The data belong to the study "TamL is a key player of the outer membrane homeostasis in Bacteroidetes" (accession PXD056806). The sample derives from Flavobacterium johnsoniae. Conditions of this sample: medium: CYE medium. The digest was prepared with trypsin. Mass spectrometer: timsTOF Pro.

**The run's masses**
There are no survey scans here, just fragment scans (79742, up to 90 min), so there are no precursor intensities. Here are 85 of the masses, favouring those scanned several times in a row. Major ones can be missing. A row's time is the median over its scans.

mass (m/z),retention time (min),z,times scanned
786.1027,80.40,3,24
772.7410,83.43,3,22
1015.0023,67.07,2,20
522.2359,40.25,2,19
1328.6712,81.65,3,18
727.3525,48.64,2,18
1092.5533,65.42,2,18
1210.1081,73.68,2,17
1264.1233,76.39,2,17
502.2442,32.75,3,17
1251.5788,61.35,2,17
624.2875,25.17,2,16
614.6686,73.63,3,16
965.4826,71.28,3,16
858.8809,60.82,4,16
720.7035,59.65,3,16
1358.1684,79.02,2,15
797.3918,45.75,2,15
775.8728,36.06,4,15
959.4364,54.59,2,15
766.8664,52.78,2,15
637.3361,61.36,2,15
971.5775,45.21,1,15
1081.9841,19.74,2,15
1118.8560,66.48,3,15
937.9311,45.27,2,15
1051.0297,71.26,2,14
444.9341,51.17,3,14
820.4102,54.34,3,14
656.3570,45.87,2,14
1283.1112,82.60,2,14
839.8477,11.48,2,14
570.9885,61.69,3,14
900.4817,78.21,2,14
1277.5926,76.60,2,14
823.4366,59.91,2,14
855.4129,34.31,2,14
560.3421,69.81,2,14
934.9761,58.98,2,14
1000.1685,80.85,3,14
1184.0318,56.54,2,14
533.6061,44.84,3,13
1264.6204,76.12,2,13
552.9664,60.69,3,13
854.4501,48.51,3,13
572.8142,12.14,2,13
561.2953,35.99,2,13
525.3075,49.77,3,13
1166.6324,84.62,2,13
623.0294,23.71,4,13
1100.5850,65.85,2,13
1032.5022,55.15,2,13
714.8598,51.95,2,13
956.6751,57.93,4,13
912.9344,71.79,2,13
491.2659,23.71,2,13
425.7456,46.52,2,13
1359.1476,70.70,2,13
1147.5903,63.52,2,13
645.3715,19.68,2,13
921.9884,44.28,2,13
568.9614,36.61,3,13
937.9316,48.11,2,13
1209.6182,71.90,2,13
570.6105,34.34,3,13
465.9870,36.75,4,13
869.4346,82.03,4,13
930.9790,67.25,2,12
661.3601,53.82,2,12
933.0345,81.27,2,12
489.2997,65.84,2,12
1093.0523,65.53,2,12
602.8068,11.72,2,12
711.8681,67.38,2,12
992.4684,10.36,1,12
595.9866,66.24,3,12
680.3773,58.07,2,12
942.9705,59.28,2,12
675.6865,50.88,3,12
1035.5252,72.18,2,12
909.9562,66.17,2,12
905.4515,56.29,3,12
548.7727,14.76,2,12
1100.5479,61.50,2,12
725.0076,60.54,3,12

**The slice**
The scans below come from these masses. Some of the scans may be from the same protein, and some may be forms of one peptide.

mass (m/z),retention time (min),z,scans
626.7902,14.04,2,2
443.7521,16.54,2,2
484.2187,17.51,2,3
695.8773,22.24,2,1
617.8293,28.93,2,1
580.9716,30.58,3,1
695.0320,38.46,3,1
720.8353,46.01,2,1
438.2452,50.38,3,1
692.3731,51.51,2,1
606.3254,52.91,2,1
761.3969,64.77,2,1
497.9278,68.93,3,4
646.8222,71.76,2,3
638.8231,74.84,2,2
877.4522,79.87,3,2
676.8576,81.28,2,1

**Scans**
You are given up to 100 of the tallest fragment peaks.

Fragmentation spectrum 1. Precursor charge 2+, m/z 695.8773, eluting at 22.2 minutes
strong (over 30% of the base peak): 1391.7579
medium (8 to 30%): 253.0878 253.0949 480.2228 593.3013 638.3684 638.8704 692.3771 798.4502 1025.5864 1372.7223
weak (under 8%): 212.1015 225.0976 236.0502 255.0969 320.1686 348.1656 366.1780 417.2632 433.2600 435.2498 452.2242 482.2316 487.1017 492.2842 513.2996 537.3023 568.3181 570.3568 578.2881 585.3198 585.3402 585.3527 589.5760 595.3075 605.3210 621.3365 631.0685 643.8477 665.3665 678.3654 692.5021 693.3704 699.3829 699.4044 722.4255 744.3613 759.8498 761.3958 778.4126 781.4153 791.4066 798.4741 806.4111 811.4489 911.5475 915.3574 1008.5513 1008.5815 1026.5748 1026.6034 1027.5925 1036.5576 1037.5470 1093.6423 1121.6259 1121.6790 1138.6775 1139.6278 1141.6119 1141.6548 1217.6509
Peptide: DHINLVNPANKR
Confidence: 0.99
Protein: succinate dehydrogenase (SAMN05444388_109143, A0A1M5S6G5)
Interpreted peaks:
417.2632 y(3)+
585.3527 y(5)+
699.3829 y(6)+
798.4502 y(7)+
911.5475 y(8)+
1025.5864 y(9)+
513.2996 y(9)++
1138.6775 y(10)+
638.3684 y(11)++
253.0949 b(2)+
366.1780 b(3)+
480.2228 b(4)+
593.3013 b(5)+
692.3771 b(6)+
806.4111 b(7)+
568.3181 y(5)-NH3+
1008.5513 y(9)-NH3+
1121.6259 y(10)-NH3+
348.1656 b(3)-H2O+
225.0976 a(2)+
452.2242 a(4)+

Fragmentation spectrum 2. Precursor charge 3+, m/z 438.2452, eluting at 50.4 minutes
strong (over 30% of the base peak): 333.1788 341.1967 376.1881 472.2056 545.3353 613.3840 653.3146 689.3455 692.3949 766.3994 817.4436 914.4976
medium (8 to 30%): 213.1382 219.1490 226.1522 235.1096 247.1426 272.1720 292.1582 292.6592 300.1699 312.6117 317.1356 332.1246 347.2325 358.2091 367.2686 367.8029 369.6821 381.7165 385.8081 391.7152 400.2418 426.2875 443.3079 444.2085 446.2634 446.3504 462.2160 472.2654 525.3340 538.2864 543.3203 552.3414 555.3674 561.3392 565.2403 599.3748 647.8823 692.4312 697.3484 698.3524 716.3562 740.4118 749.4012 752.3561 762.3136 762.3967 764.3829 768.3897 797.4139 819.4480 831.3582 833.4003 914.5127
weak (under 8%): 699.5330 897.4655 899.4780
Peptide: IWVPKNLEDAK
Confidence: 0.99
Protein: succinate dehydrogenase (SAMN05444388_109143, A0A1M5S6G5)
Interpreted peaks:
333.1788 y(3)+
462.2160 y(4)+
689.3455 y(6)+
817.4436 y(7)+
914.4976 y(8)+
300.1699 b(2)+
444.2085 y(4)-H2O+
897.4655 y(8)-NH3+
272.1720 a(2)+

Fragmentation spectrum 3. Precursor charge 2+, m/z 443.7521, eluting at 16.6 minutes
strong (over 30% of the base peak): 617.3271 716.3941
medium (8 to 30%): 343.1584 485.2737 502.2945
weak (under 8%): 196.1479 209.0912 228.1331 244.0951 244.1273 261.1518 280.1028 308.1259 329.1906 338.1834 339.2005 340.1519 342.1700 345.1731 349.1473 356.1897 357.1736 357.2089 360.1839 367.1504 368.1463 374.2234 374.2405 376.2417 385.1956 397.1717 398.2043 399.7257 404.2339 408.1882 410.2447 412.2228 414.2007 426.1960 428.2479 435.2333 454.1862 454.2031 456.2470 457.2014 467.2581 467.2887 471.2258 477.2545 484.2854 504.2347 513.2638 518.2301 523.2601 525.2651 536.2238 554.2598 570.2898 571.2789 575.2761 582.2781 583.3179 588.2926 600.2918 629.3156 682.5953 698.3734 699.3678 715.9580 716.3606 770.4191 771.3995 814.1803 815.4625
Peptide: AVVDQINK
Confidence: 0.99
Protein: succinate dehydrogenase (SAMN05444388_109143, A0A1M5S6G5)
Interpreted peaks:
261.1518 y(2)+
374.2405 y(3)+
502.2945 y(4)+
617.3271 y(5)+
716.3941 y(6)+
815.4625 y(7)+
513.2638 b(5)+
244.1273 y(2)-NH3+
357.2089 y(3)-NH3+
484.2854 y(4)-H2O+
485.2737 y(4)-NH3+
600.2918 y(5)-NH3+
698.3734 y(6)-H2O+
699.3678 y(6)-NH3+
399.7257 y(7)-NH3++
435.2333 precursor-NH3++
228.1331 internal-IN
244.0951 internal-DQ
343.1584 internal-VDQ
456.2470 internal-VDQI

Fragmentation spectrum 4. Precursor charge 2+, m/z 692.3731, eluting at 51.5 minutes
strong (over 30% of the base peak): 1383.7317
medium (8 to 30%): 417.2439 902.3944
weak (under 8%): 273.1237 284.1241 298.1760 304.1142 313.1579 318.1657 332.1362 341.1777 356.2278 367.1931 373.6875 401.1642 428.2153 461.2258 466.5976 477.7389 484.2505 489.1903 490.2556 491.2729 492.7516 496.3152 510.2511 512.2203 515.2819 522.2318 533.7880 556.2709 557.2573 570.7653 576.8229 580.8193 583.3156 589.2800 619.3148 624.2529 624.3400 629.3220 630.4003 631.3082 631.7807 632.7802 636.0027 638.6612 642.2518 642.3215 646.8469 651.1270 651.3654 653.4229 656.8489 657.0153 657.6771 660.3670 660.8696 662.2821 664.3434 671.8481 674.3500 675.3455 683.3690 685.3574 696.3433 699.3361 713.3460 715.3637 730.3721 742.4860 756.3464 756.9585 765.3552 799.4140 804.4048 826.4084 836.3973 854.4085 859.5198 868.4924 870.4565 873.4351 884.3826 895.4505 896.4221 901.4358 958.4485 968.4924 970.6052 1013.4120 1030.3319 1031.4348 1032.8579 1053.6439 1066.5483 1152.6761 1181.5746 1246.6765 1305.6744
Peptide: HEM(+15.99)LDIVIVNGK
Confidence: 0.90
Protein: succinate dehydrogenase (SAMN05444388_109143, A0A1M5S6G5)
Interpreted peaks:
417.2439 y(4)+
742.4860 y(7)+
970.6052 y(9)+
1246.6765 y(11)+
642.2518 b(5)+
854.4085 b(7)+
484.2505 b(8)++
1066.5483 b(9)+
533.7880 b(9)++
619.3148 b(11)++
624.2529 b(5)-H2O+
836.3973 b(7)-H2O+
826.4084 a(7)+
660.3670 precursor-CH4SO++
683.3690 precursor-H2O++
1383.7317 precursor+
660.8696 precursor-CH4SO++ M+1

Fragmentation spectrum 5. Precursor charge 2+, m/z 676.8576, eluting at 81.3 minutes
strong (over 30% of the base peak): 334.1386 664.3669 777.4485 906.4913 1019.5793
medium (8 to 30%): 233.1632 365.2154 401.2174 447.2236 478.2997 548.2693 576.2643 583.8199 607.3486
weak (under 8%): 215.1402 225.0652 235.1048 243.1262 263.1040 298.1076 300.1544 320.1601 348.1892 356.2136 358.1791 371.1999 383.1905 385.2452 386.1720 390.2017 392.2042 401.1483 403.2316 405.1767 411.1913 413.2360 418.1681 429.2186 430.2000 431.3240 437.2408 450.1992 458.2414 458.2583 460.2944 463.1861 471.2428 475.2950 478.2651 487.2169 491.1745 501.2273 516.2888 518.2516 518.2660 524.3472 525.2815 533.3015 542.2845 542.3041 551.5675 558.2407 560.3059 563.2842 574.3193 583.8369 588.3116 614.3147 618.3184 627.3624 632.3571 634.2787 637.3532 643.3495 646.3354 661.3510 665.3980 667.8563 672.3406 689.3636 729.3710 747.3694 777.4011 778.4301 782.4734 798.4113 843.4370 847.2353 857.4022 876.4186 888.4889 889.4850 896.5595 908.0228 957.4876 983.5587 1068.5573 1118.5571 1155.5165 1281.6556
Peptide: ADFLELGELFAK
Confidence: 0.99
Protein: succinate dehydrogenase (SAMN05444388_109143, A0A1M5S6G5)
Interpreted peaks:
365.2154 y(3)+
478.2997 y(4)+
607.3486 y(5)+
664.3669 y(6)+
777.4485 y(7)+
906.4913 y(8)+
1019.5793 y(9)+
583.8199 y(10)++
1281.6556 y(11)+
334.1386 b(3)+
447.2236 b(4)+
576.2643 b(5)+
689.3636 b(6)+
348.1892 y(3)-NH3+
888.4889 y(8)-H2O+
429.2186 b(4)-H2O+
857.4022 b(8)-H2O+
548.2693 a(5)+
661.3510 a(6)+
667.8563 precursor-H2O++
235.1048 internal-DF-CO
263.1040 internal-DF
300.1544 internal-ELG
390.2017 internal-FLE
413.2360 internal-LELG

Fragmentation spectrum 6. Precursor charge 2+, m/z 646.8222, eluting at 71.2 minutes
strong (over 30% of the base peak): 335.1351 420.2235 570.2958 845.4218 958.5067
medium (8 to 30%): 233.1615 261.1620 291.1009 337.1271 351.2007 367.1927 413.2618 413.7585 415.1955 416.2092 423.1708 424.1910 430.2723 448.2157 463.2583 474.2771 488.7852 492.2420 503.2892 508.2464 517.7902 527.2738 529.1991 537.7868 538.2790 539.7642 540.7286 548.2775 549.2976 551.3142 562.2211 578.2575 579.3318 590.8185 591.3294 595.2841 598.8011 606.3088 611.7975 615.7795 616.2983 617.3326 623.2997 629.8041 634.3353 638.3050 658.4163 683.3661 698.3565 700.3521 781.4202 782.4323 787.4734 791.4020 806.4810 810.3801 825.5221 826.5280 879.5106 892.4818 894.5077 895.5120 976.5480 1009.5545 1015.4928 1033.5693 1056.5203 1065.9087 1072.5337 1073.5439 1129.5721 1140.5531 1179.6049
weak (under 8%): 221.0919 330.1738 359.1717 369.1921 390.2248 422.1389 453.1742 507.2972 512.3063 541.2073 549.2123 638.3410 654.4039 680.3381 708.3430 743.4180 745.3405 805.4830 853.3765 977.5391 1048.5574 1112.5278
Peptide: YGNLFQM(+15.99)YLK
Confidence: 0.99
Protein: succinate dehydrogenase (SAMN05444388_109143, A0A1M5S6G5)
Interpreted peaks:
570.2958 y(4)+
698.3565 y(5)+
845.4218 y(6)+
958.5067 y(7)+
1129.5721 y(9)+
221.0919 b(2)+
335.1351 b(3)+
448.2157 b(4)+
595.2841 b(5)+
781.4202 y(6)-CH4SO+
894.5077 y(7)-CH4SO+
578.2575 b(5)-NH3+
420.2235 a(4)+
638.3050 precursor-NH3++
423.1708 internal-FQM(+15.99)
424.1910 internal-M(+15.99)YL
895.5120 y(7)-CH4SO+ M+1

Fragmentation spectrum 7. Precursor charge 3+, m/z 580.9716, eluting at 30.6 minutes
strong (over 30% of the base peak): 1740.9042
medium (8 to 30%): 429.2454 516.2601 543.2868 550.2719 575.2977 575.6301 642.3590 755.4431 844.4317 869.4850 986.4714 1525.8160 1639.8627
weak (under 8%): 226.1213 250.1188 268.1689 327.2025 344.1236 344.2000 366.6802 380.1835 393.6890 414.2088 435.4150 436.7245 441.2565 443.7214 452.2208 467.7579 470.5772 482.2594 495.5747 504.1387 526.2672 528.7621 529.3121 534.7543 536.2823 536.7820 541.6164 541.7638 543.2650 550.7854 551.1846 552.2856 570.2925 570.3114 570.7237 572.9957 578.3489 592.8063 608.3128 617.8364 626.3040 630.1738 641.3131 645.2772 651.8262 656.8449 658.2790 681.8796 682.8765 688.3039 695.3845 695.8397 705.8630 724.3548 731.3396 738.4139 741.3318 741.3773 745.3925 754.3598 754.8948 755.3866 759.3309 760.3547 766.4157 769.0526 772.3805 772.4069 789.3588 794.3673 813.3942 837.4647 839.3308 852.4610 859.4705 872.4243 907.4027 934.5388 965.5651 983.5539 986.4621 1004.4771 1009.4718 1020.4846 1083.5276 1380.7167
Peptide: TNYKDHINLVNPANK
Confidence: 0.99
Protein: succinate dehydrogenase (SAMN05444388_109143, A0A1M5S6G5)
Interpreted peaks:
429.2454 y(4)+
543.2868 y(5)+
642.3590 y(6)+
755.4431 y(7)+
869.4850 y(8)+
617.8364 y(11)++
681.8796 y(12)++
1525.8160 y(13)+
1639.8627 y(14)+
759.3309 b(6)+
872.4243 b(7)+
436.7245 b(7)++
986.4714 b(8)+
550.2719 b(9)++
656.8449 b(11)++
526.2672 y(5)-NH3+
738.4139 y(7)-NH3+
852.4610 y(8)-NH3+
754.8948 y(13)-NH3++
741.3318 b(6)-H2O+
541.7638 b(9)-NH3++
844.4317 a(7)+
575.2977 precursor-NH3+++
1740.9042 precursor+
327.2025 internal-NLV
575.6301 precursor-NH3+++ M+1

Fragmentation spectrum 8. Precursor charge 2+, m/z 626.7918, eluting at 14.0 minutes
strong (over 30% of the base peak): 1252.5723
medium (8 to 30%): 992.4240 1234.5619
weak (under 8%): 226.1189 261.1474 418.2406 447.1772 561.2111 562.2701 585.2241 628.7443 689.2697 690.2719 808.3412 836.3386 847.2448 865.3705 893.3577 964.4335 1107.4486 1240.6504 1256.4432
Peptide: ERC(+57.02)DAGFGVNK
Confidence: 0.90
Protein: succinate dehydrogenase (SAMN05444388_109143, A0A1M5S6G5)
Interpreted peaks:
562.2701 y(10)++
561.2111 b(4)+
689.2697 b(6)+
836.3386 b(7)+
893.3577 b(8)+
447.1772 b(8)++
992.4240 b(9)+
808.3412 a(7)+
964.4335 a(9)+
1252.5723 precursor+

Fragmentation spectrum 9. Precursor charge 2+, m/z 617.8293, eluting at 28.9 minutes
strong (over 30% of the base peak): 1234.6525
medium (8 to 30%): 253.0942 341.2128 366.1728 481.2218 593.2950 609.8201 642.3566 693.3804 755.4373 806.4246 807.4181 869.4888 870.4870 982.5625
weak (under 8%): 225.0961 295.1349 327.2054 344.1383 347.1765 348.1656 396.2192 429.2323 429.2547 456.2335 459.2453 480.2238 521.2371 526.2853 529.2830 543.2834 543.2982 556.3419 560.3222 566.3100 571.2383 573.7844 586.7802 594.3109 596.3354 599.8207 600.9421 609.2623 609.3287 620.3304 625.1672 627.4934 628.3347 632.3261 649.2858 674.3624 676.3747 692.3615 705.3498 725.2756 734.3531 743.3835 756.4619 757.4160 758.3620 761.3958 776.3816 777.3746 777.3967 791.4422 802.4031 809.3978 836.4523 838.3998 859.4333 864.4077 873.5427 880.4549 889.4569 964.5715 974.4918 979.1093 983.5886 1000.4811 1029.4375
Against scan 1, this peptide measures about 156.10 Da lighter. The peaks in common include that scan's b(2)+, b(3)+, b(4)+, b(5)+, b(6)+ and b(7)+. Moved by the same mass: scan 1's y(6)+ to 543.2834 (y(5)+ here), y(7)+ to 642.3566 (y(6)+ here), y(8)+ to 755.4373 (y(7)+ here), y(9)+ to 869.4888 (y(8)+ here), y(10)+ to 982.5625 (y(9)+ here).
Peptide: DHINLVNPANK
Confidence: 0.99
Protein: succinate dehydrogenase (SAMN05444388_109143, A0A1M5S6G5)
Interpreted peaks:
543.2834 y(5)+
642.3566 y(6)+
755.4373 y(7)+
869.4888 y(8)+
982.5625 y(9)+
560.3222 y(10)++
253.0942 b(2)+
366.1728 b(3)+
480.2238 b(4)+
593.2950 b(5)+
692.3615 b(6)+
806.4246 b(7)+
974.4918 b(9)+
348.1656 b(3)-H2O+
674.3624 b(6)-H2O+
225.0961 a(2)+
609.3287 precursor-NH3++
1234.6525 precursor+

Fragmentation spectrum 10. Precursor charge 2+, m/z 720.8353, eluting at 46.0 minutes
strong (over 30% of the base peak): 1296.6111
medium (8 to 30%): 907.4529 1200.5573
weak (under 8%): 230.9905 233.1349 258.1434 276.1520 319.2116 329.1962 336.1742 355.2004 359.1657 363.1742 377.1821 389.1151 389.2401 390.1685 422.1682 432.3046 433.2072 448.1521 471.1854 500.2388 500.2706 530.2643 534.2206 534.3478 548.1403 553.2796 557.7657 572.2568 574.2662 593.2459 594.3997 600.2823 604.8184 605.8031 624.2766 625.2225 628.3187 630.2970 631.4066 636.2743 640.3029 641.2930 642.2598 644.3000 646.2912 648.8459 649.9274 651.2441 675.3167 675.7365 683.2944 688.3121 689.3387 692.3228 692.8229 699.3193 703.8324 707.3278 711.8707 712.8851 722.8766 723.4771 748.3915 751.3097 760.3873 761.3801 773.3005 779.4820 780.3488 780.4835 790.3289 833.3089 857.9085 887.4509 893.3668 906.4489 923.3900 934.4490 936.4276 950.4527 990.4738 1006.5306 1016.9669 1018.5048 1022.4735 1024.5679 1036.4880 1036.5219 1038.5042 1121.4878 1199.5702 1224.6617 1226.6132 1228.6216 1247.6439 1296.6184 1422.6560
Peptide: GSPYEFNQELEK
Confidence: 0.99
Protein: succinate dehydrogenase (SAMN05444388_109143, A0A1M5S6G5)
Interpreted peaks:
276.1520 y(2)+
389.2401 y(3)+
760.3873 y(6)+
907.4529 y(7)+
1036.4880 y(8)+
1199.5702 y(9)+
600.2823 y(9)++
1296.6111 y(10)+
692.3228 y(11)++
534.2206 b(5)+
923.3900 b(8)+
258.1434 y(2)-H2O+
500.2706 y(4)-H2O+
640.3029 y(10)-NH3++
390.1685 internal-PYE
500.2388 internal-QELE
692.8229 y(11)++ M+1

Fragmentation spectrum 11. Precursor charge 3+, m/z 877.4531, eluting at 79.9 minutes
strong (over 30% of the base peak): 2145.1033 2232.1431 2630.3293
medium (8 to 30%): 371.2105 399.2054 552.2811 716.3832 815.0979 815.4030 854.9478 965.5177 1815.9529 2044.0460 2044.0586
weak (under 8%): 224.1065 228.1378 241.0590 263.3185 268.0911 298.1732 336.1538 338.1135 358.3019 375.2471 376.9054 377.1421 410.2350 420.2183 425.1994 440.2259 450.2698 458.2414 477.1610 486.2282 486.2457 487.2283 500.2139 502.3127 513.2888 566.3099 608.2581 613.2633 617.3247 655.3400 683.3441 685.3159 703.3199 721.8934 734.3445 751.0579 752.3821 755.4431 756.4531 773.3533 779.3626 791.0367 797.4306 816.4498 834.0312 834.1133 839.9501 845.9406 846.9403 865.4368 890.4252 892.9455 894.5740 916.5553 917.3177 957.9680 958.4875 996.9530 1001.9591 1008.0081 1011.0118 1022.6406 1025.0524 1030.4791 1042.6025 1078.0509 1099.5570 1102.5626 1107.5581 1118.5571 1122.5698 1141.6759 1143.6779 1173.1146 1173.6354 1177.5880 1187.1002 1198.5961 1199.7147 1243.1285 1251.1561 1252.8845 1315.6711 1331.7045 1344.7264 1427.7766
Peptide: MGPISTDLPEFVEAEKAVVDQINK
Confidence: 0.90
Protein: succinate dehydrogenase (SAMN05444388_109143, A0A1M5S6G5)
Interpreted peaks:
617.3247 y(5)+
716.3832 y(6)+
721.8934 y(13)++
1815.9529 y(16)+
2044.0586 y(18)+
2145.1033 y(19)+
2232.1431 y(20)+
1173.1146 y(21)++
399.2054 b(4)+
486.2457 b(5)+
815.4030 b(8)+
957.9680 b(18)++
1107.5581 y(20)-H2O++
371.2105 a(4)+
458.2414 a(5)+
1315.6711 precursor++
2630.3293 precursor+
298.1732 internal-PIS

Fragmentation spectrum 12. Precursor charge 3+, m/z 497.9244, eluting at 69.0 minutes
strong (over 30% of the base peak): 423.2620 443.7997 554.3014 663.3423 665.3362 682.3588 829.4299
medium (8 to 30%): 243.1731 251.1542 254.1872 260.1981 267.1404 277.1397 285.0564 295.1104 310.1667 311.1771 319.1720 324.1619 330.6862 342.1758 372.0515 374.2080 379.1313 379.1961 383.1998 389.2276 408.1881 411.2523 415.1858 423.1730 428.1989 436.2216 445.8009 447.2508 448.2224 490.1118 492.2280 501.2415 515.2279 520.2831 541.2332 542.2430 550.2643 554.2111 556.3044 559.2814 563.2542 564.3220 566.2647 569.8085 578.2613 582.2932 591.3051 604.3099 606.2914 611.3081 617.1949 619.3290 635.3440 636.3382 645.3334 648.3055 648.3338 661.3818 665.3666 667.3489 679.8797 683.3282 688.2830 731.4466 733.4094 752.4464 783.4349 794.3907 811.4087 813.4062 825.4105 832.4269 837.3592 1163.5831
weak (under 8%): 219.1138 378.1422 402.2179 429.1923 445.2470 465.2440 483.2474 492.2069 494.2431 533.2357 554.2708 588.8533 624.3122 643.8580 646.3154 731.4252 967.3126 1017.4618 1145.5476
Peptide: SKYGNLFQMYLK
Confidence: 0.99
Protein: succinate dehydrogenase (SAMN05444388_109143, A0A1M5S6G5)
Interpreted peaks:
260.1981 y(2)+
423.2620 y(3)+
554.3014 y(4)+
682.3588 y(5)+
829.4299 y(6)+
379.1961 b(3)+
436.2216 b(4)+
550.2643 b(5)+
663.3423 b(6)+
243.1731 y(2)-NH3+
665.3362 y(5)-NH3+
533.2357 b(5)-NH3+
645.3334 b(6)-H2O+
646.3154 b(6)-NH3+
423.1730 internal-QMY
448.2224 internal-YGNL

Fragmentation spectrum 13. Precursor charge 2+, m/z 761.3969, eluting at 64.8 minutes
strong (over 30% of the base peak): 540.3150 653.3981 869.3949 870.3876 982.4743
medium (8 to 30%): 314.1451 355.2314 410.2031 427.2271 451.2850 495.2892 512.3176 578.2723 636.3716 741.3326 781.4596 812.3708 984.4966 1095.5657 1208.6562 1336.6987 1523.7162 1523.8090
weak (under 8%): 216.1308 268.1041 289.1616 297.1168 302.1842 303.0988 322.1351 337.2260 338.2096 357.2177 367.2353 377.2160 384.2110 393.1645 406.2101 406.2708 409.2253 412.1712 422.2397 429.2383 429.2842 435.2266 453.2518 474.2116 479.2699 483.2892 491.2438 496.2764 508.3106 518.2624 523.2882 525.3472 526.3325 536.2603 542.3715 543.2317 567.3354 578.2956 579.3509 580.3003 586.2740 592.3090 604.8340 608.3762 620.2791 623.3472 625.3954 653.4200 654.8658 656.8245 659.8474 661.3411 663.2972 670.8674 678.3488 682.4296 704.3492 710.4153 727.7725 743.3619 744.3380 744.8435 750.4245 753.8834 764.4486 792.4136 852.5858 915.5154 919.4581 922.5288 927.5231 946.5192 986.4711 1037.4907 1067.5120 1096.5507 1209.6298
Peptide: GQQLLLGAYSAMNR
Confidence: 0.99
Protein: succinate dehydrogenase (SAMN05444388_109143, A0A1M5S6G5)
Interpreted peaks:
289.1616 y(2)+
491.2438 y(4)+
578.2723 y(5)+
741.3326 y(6)+
812.3708 y(7)+
869.3949 y(8)+
982.4743 y(9)+
1095.5657 y(10)+
1208.6562 y(11)+
604.8340 y(11)++
1336.6987 y(12)+
314.1451 b(3)+
427.2271 b(4)+
540.3150 b(5)+
653.3981 b(6)+
710.4153 b(7)+
781.4596 b(8)+
474.2116 y(4)-NH3+
659.8474 y(12)-H2O++
297.1168 b(3)-NH3+
409.2253 b(4)-H2O+
410.2031 b(4)-NH3+
523.2882 b(5)-NH3+
636.3716 b(6)-NH3+
512.3176 a(5)+
682.4296 a(7)+
355.2314 internal-QLL
483.2892 internal-QQLL

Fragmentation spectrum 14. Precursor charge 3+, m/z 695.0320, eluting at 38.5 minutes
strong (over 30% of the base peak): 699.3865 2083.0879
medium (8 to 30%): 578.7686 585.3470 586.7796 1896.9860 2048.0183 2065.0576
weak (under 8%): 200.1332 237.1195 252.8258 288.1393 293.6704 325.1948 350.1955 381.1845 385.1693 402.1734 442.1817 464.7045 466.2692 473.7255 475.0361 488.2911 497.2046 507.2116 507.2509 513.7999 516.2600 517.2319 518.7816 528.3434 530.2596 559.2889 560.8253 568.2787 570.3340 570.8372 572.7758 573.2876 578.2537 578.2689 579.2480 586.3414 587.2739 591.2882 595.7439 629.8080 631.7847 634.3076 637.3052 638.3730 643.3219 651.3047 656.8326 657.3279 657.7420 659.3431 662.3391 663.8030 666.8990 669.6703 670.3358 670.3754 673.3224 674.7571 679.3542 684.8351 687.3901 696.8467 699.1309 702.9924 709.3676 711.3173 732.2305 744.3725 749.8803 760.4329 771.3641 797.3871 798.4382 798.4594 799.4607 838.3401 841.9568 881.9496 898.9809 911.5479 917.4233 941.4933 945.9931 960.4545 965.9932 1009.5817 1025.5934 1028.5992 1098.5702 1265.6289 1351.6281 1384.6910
Relative to scan 1, this peptide measures about 692.33 Da heavier. The peaks in common include that scan's y(5)+, y(6)+, y(7)+, y(8)+, y(9)+ and y(11)++. Moved by the same mass: that scan's b(6)+ to 1384.6910 (b(11)+ here).
Peptide: WTNYKDHINLVNPANKR
Confidence: 0.99
Protein: succinate dehydrogenase (SAMN05444388_109143, A0A1M5S6G5)
Interpreted peaks:
488.2911 y(4)+
585.3470 y(5)+
699.3865 y(6)+
350.1955 y(6)++
798.4594 y(7)+
911.5479 y(8)+
1025.5934 y(9)+
638.3730 y(11)++
1896.9860 y(16)+
288.1393 b(2)+
402.1734 b(3)+
586.7796 b(9)++
643.3219 b(10)++
1384.6910 b(11)+
749.8803 b(12)++
464.7045 b(7)-NH3++
578.2689 b(9)-NH3++
634.3076 b(10)-H2O++
881.9496 b(15)-H2O++
945.9931 b(16)-H2O++
2083.0879 precursor+

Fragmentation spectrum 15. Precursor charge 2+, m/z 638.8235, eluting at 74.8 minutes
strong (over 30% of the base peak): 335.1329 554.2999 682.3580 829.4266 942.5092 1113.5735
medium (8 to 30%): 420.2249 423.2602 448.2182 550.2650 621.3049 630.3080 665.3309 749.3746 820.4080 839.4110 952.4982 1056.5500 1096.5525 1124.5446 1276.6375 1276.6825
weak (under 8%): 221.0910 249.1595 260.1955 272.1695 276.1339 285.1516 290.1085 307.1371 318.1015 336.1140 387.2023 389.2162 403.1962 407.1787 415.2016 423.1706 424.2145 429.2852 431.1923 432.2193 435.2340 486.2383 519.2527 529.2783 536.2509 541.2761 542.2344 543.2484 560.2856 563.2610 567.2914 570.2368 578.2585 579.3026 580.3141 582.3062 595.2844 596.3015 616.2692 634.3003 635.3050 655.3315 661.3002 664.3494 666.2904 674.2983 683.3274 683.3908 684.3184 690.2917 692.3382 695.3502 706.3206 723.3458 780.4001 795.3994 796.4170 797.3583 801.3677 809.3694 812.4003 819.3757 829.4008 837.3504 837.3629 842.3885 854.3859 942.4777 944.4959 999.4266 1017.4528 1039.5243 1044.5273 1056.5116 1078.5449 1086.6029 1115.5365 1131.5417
Relative to scan 6, this peptide measures about 16.00 Da lighter. Shared peaks include that scan's b(2)+, b(3)+, b(4)+ and b(5)+. Moved by the same mass: scan 6's y(4)+ to 554.2999, y(5)+ to 682.3580, y(6)+ to 829.4266, y(7)+ to 942.5092, y(9)+ to 1113.5735.
Peptide: YGNLFQMYLK
Confidence: 0.99
Protein: succinate dehydrogenase (SAMN05444388_109143, A0A1M5S6G5)
Interpreted peaks:
260.1955 y(2)+
423.2602 y(3)+
554.2999 y(4)+
682.3580 y(5)+
829.4266 y(6)+
942.5092 y(7)+
1056.5500 y(8)+
1113.5735 y(9)+
221.0910 b(2)+
335.1329 b(3)+
448.2182 b(4)+
595.2844 b(5)+
723.3458 b(6)+
854.3859 b(7)+
1017.4528 b(8)+
665.3309 y(5)-NH3+
812.4003 y(6)-NH3+
1039.5243 y(8)-NH3+
1096.5525 y(9)-NH3+
431.1923 b(4)-NH3+
578.2585 b(5)-NH3+
706.3206 b(6)-NH3+
837.3629 b(7)-NH3+
999.4266 b(8)-H2O+
307.1371 a(3)+
420.2249 a(4)+
567.2914 a(5)+
695.3502 a(6)+
630.3080 precursor-NH3++
1276.6375 precursor+
276.1339 internal-FQ
389.2162 internal-LFQ
423.1706 internal-QMY
536.2509 internal-QMYL
570.2368 internal-FQMY

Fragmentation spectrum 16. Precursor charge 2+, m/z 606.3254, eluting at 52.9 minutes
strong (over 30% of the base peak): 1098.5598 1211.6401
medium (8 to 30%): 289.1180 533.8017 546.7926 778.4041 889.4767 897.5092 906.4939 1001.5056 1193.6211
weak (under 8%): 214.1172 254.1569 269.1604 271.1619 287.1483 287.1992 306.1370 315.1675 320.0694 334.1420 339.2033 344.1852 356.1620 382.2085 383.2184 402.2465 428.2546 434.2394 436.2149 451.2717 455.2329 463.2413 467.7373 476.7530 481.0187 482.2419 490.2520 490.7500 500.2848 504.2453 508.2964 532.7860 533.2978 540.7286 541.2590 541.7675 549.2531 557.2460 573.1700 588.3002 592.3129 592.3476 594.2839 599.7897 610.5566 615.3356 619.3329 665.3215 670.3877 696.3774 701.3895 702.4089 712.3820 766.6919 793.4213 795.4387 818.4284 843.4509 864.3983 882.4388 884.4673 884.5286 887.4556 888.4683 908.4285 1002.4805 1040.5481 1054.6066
Peptide: IPNGPIADKWT
Confidence: 0.99
Protein: succinate dehydrogenase (SAMN05444388_109143, A0A1M5S6G5)
Interpreted peaks:
434.2394 y(3)+
887.4556 y(8)+
1001.5056 y(9)+
1098.5598 y(10)+
382.2085 b(4)+
592.3476 b(6)+
778.4041 b(8)+
906.4939 b(9)+
546.7926 b(10)++
541.2590 y(10)-NH3++
889.4767 b(9)-NH3+
1211.6401 precursor+
315.1675 internal-ADK
339.2033 internal-GPIA

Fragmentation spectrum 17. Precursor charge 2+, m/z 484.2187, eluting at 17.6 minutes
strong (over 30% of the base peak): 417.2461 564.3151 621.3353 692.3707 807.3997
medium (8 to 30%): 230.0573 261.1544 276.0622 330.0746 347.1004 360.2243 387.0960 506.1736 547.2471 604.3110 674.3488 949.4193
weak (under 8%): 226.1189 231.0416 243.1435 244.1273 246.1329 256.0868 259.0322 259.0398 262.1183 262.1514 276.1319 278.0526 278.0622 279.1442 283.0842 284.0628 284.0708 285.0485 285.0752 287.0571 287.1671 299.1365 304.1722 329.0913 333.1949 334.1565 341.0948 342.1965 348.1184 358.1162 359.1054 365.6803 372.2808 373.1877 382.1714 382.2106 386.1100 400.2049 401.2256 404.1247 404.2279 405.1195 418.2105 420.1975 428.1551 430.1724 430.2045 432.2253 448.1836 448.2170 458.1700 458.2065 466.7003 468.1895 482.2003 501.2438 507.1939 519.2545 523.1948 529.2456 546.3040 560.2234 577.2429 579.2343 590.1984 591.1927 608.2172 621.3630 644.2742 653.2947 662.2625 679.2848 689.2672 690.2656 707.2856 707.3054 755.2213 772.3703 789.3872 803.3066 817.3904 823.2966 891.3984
Compared with scan 8, the neutral mass is about 285.15 Da lighter. Shifted by that mass: scan 8's b(4)+ to 276.0622 (b(2)+ here), b(6)+ to 404.1247 (b(4)+ here), b(8)+ to 608.2172 (b(6)+ here), b(9)+ to 707.2856 (b(7)+ here).
Peptide: C(+57.02)DAGFGVNK
Confidence: 0.99
Protein: succinate dehydrogenase (SAMN05444388_109143, A0A1M5S6G5)
Interpreted peaks:
261.1544 y(2)+
360.2243 y(3)+
417.2461 y(4)+
564.3151 y(5)+
621.3353 y(6)+
692.3707 y(7)+
807.3997 y(8)+
276.0622 b(2)+
347.1004 b(3)+
404.1247 b(4)+
608.2172 b(6)+
707.2856 b(7)+
243.1435 y(2)-H2O+
244.1273 y(2)-NH3+
604.3110 y(6)-NH3+
789.3872 y(8)-H2O+
329.0913 b(3)-H2O+
386.1100 b(4)-H2O+
590.1984 b(6)-H2O+
689.2672 b(7)-H2O+
803.3066 b(8)-H2O+
679.2848 a(7)+
262.1183 internal-GFG
276.1319 internal-AGF
418.2105 internal-FGVN

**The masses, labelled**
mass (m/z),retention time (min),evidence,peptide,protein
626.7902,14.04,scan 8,ERC(+57.02)DAGFGVNK,succinate dehydrogenase (A0A1M5S6G5)
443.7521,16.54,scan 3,AVVDQINK,succinate dehydrogenase (A0A1M5S6G5)
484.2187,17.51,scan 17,C(+57.02)DAGFGVNK,succinate dehydrogenase (A0A1M5S6G5)
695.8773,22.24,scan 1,DHINLVNPANKR,succinate dehydrogenase (A0A1M5S6G5)
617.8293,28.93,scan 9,DHINLVNPANK,succinate dehydrogenase (A0A1M5S6G5)
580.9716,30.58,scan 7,TNYKDHINLVNPANK,succinate dehydrogenase (A0A1M5S6G5)
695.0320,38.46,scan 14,WTNYKDHINLVNPANKR,succinate dehydrogenase (A0A1M5S6G5)
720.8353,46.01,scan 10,GSPYEFNQELEK,succinate dehydrogenase (A0A1M5S6G5)
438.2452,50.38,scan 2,IWVPKNLEDAK,succinate dehydrogenase (A0A1M5S6G5)
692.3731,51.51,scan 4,HEM(+15.99)LDIVIVNGK,succinate dehydrogenase (A0A1M5S6G5)
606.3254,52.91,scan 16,IPNGPIADKWT,succinate dehydrogenase (A0A1M5S6G5)
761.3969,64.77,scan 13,GQQLLLGAYSAMNR,succinate dehydrogenase (A0A1M5S6G5)
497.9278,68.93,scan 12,SKYGNLFQMYLK,succinate dehydrogenase (A0A1M5S6G5)
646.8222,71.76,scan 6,YGNLFQM(+15.99)YLK,succinate dehydrogenase (A0A1M5S6G5)
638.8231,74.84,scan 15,YGNLFQMYLK,succinate dehydrogenase (A0A1M5S6G5)
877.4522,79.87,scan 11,MGPISTDLPEFVEAEKAVVDQINK,succinate dehydrogenase (A0A1M5S6G5)
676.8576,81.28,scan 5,ADFLELGELFAK,succinate dehydrogenase (A0A1M5S6G5)

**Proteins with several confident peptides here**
- Scans 1, 2, 3, 4, 5, 6, 7, 8, 9, 10, 11, 12, 13, 14, 15, 16 and 17: 16 peptides of succinate dehydrogenase (SAMN05444388_109143, A0A1M5S6G5). These scans cover residues 7-32, 163-176, 189-200, 293-303, 346-356, 400-411, 494-517, 573-584 and 589-600 of its 666 residues.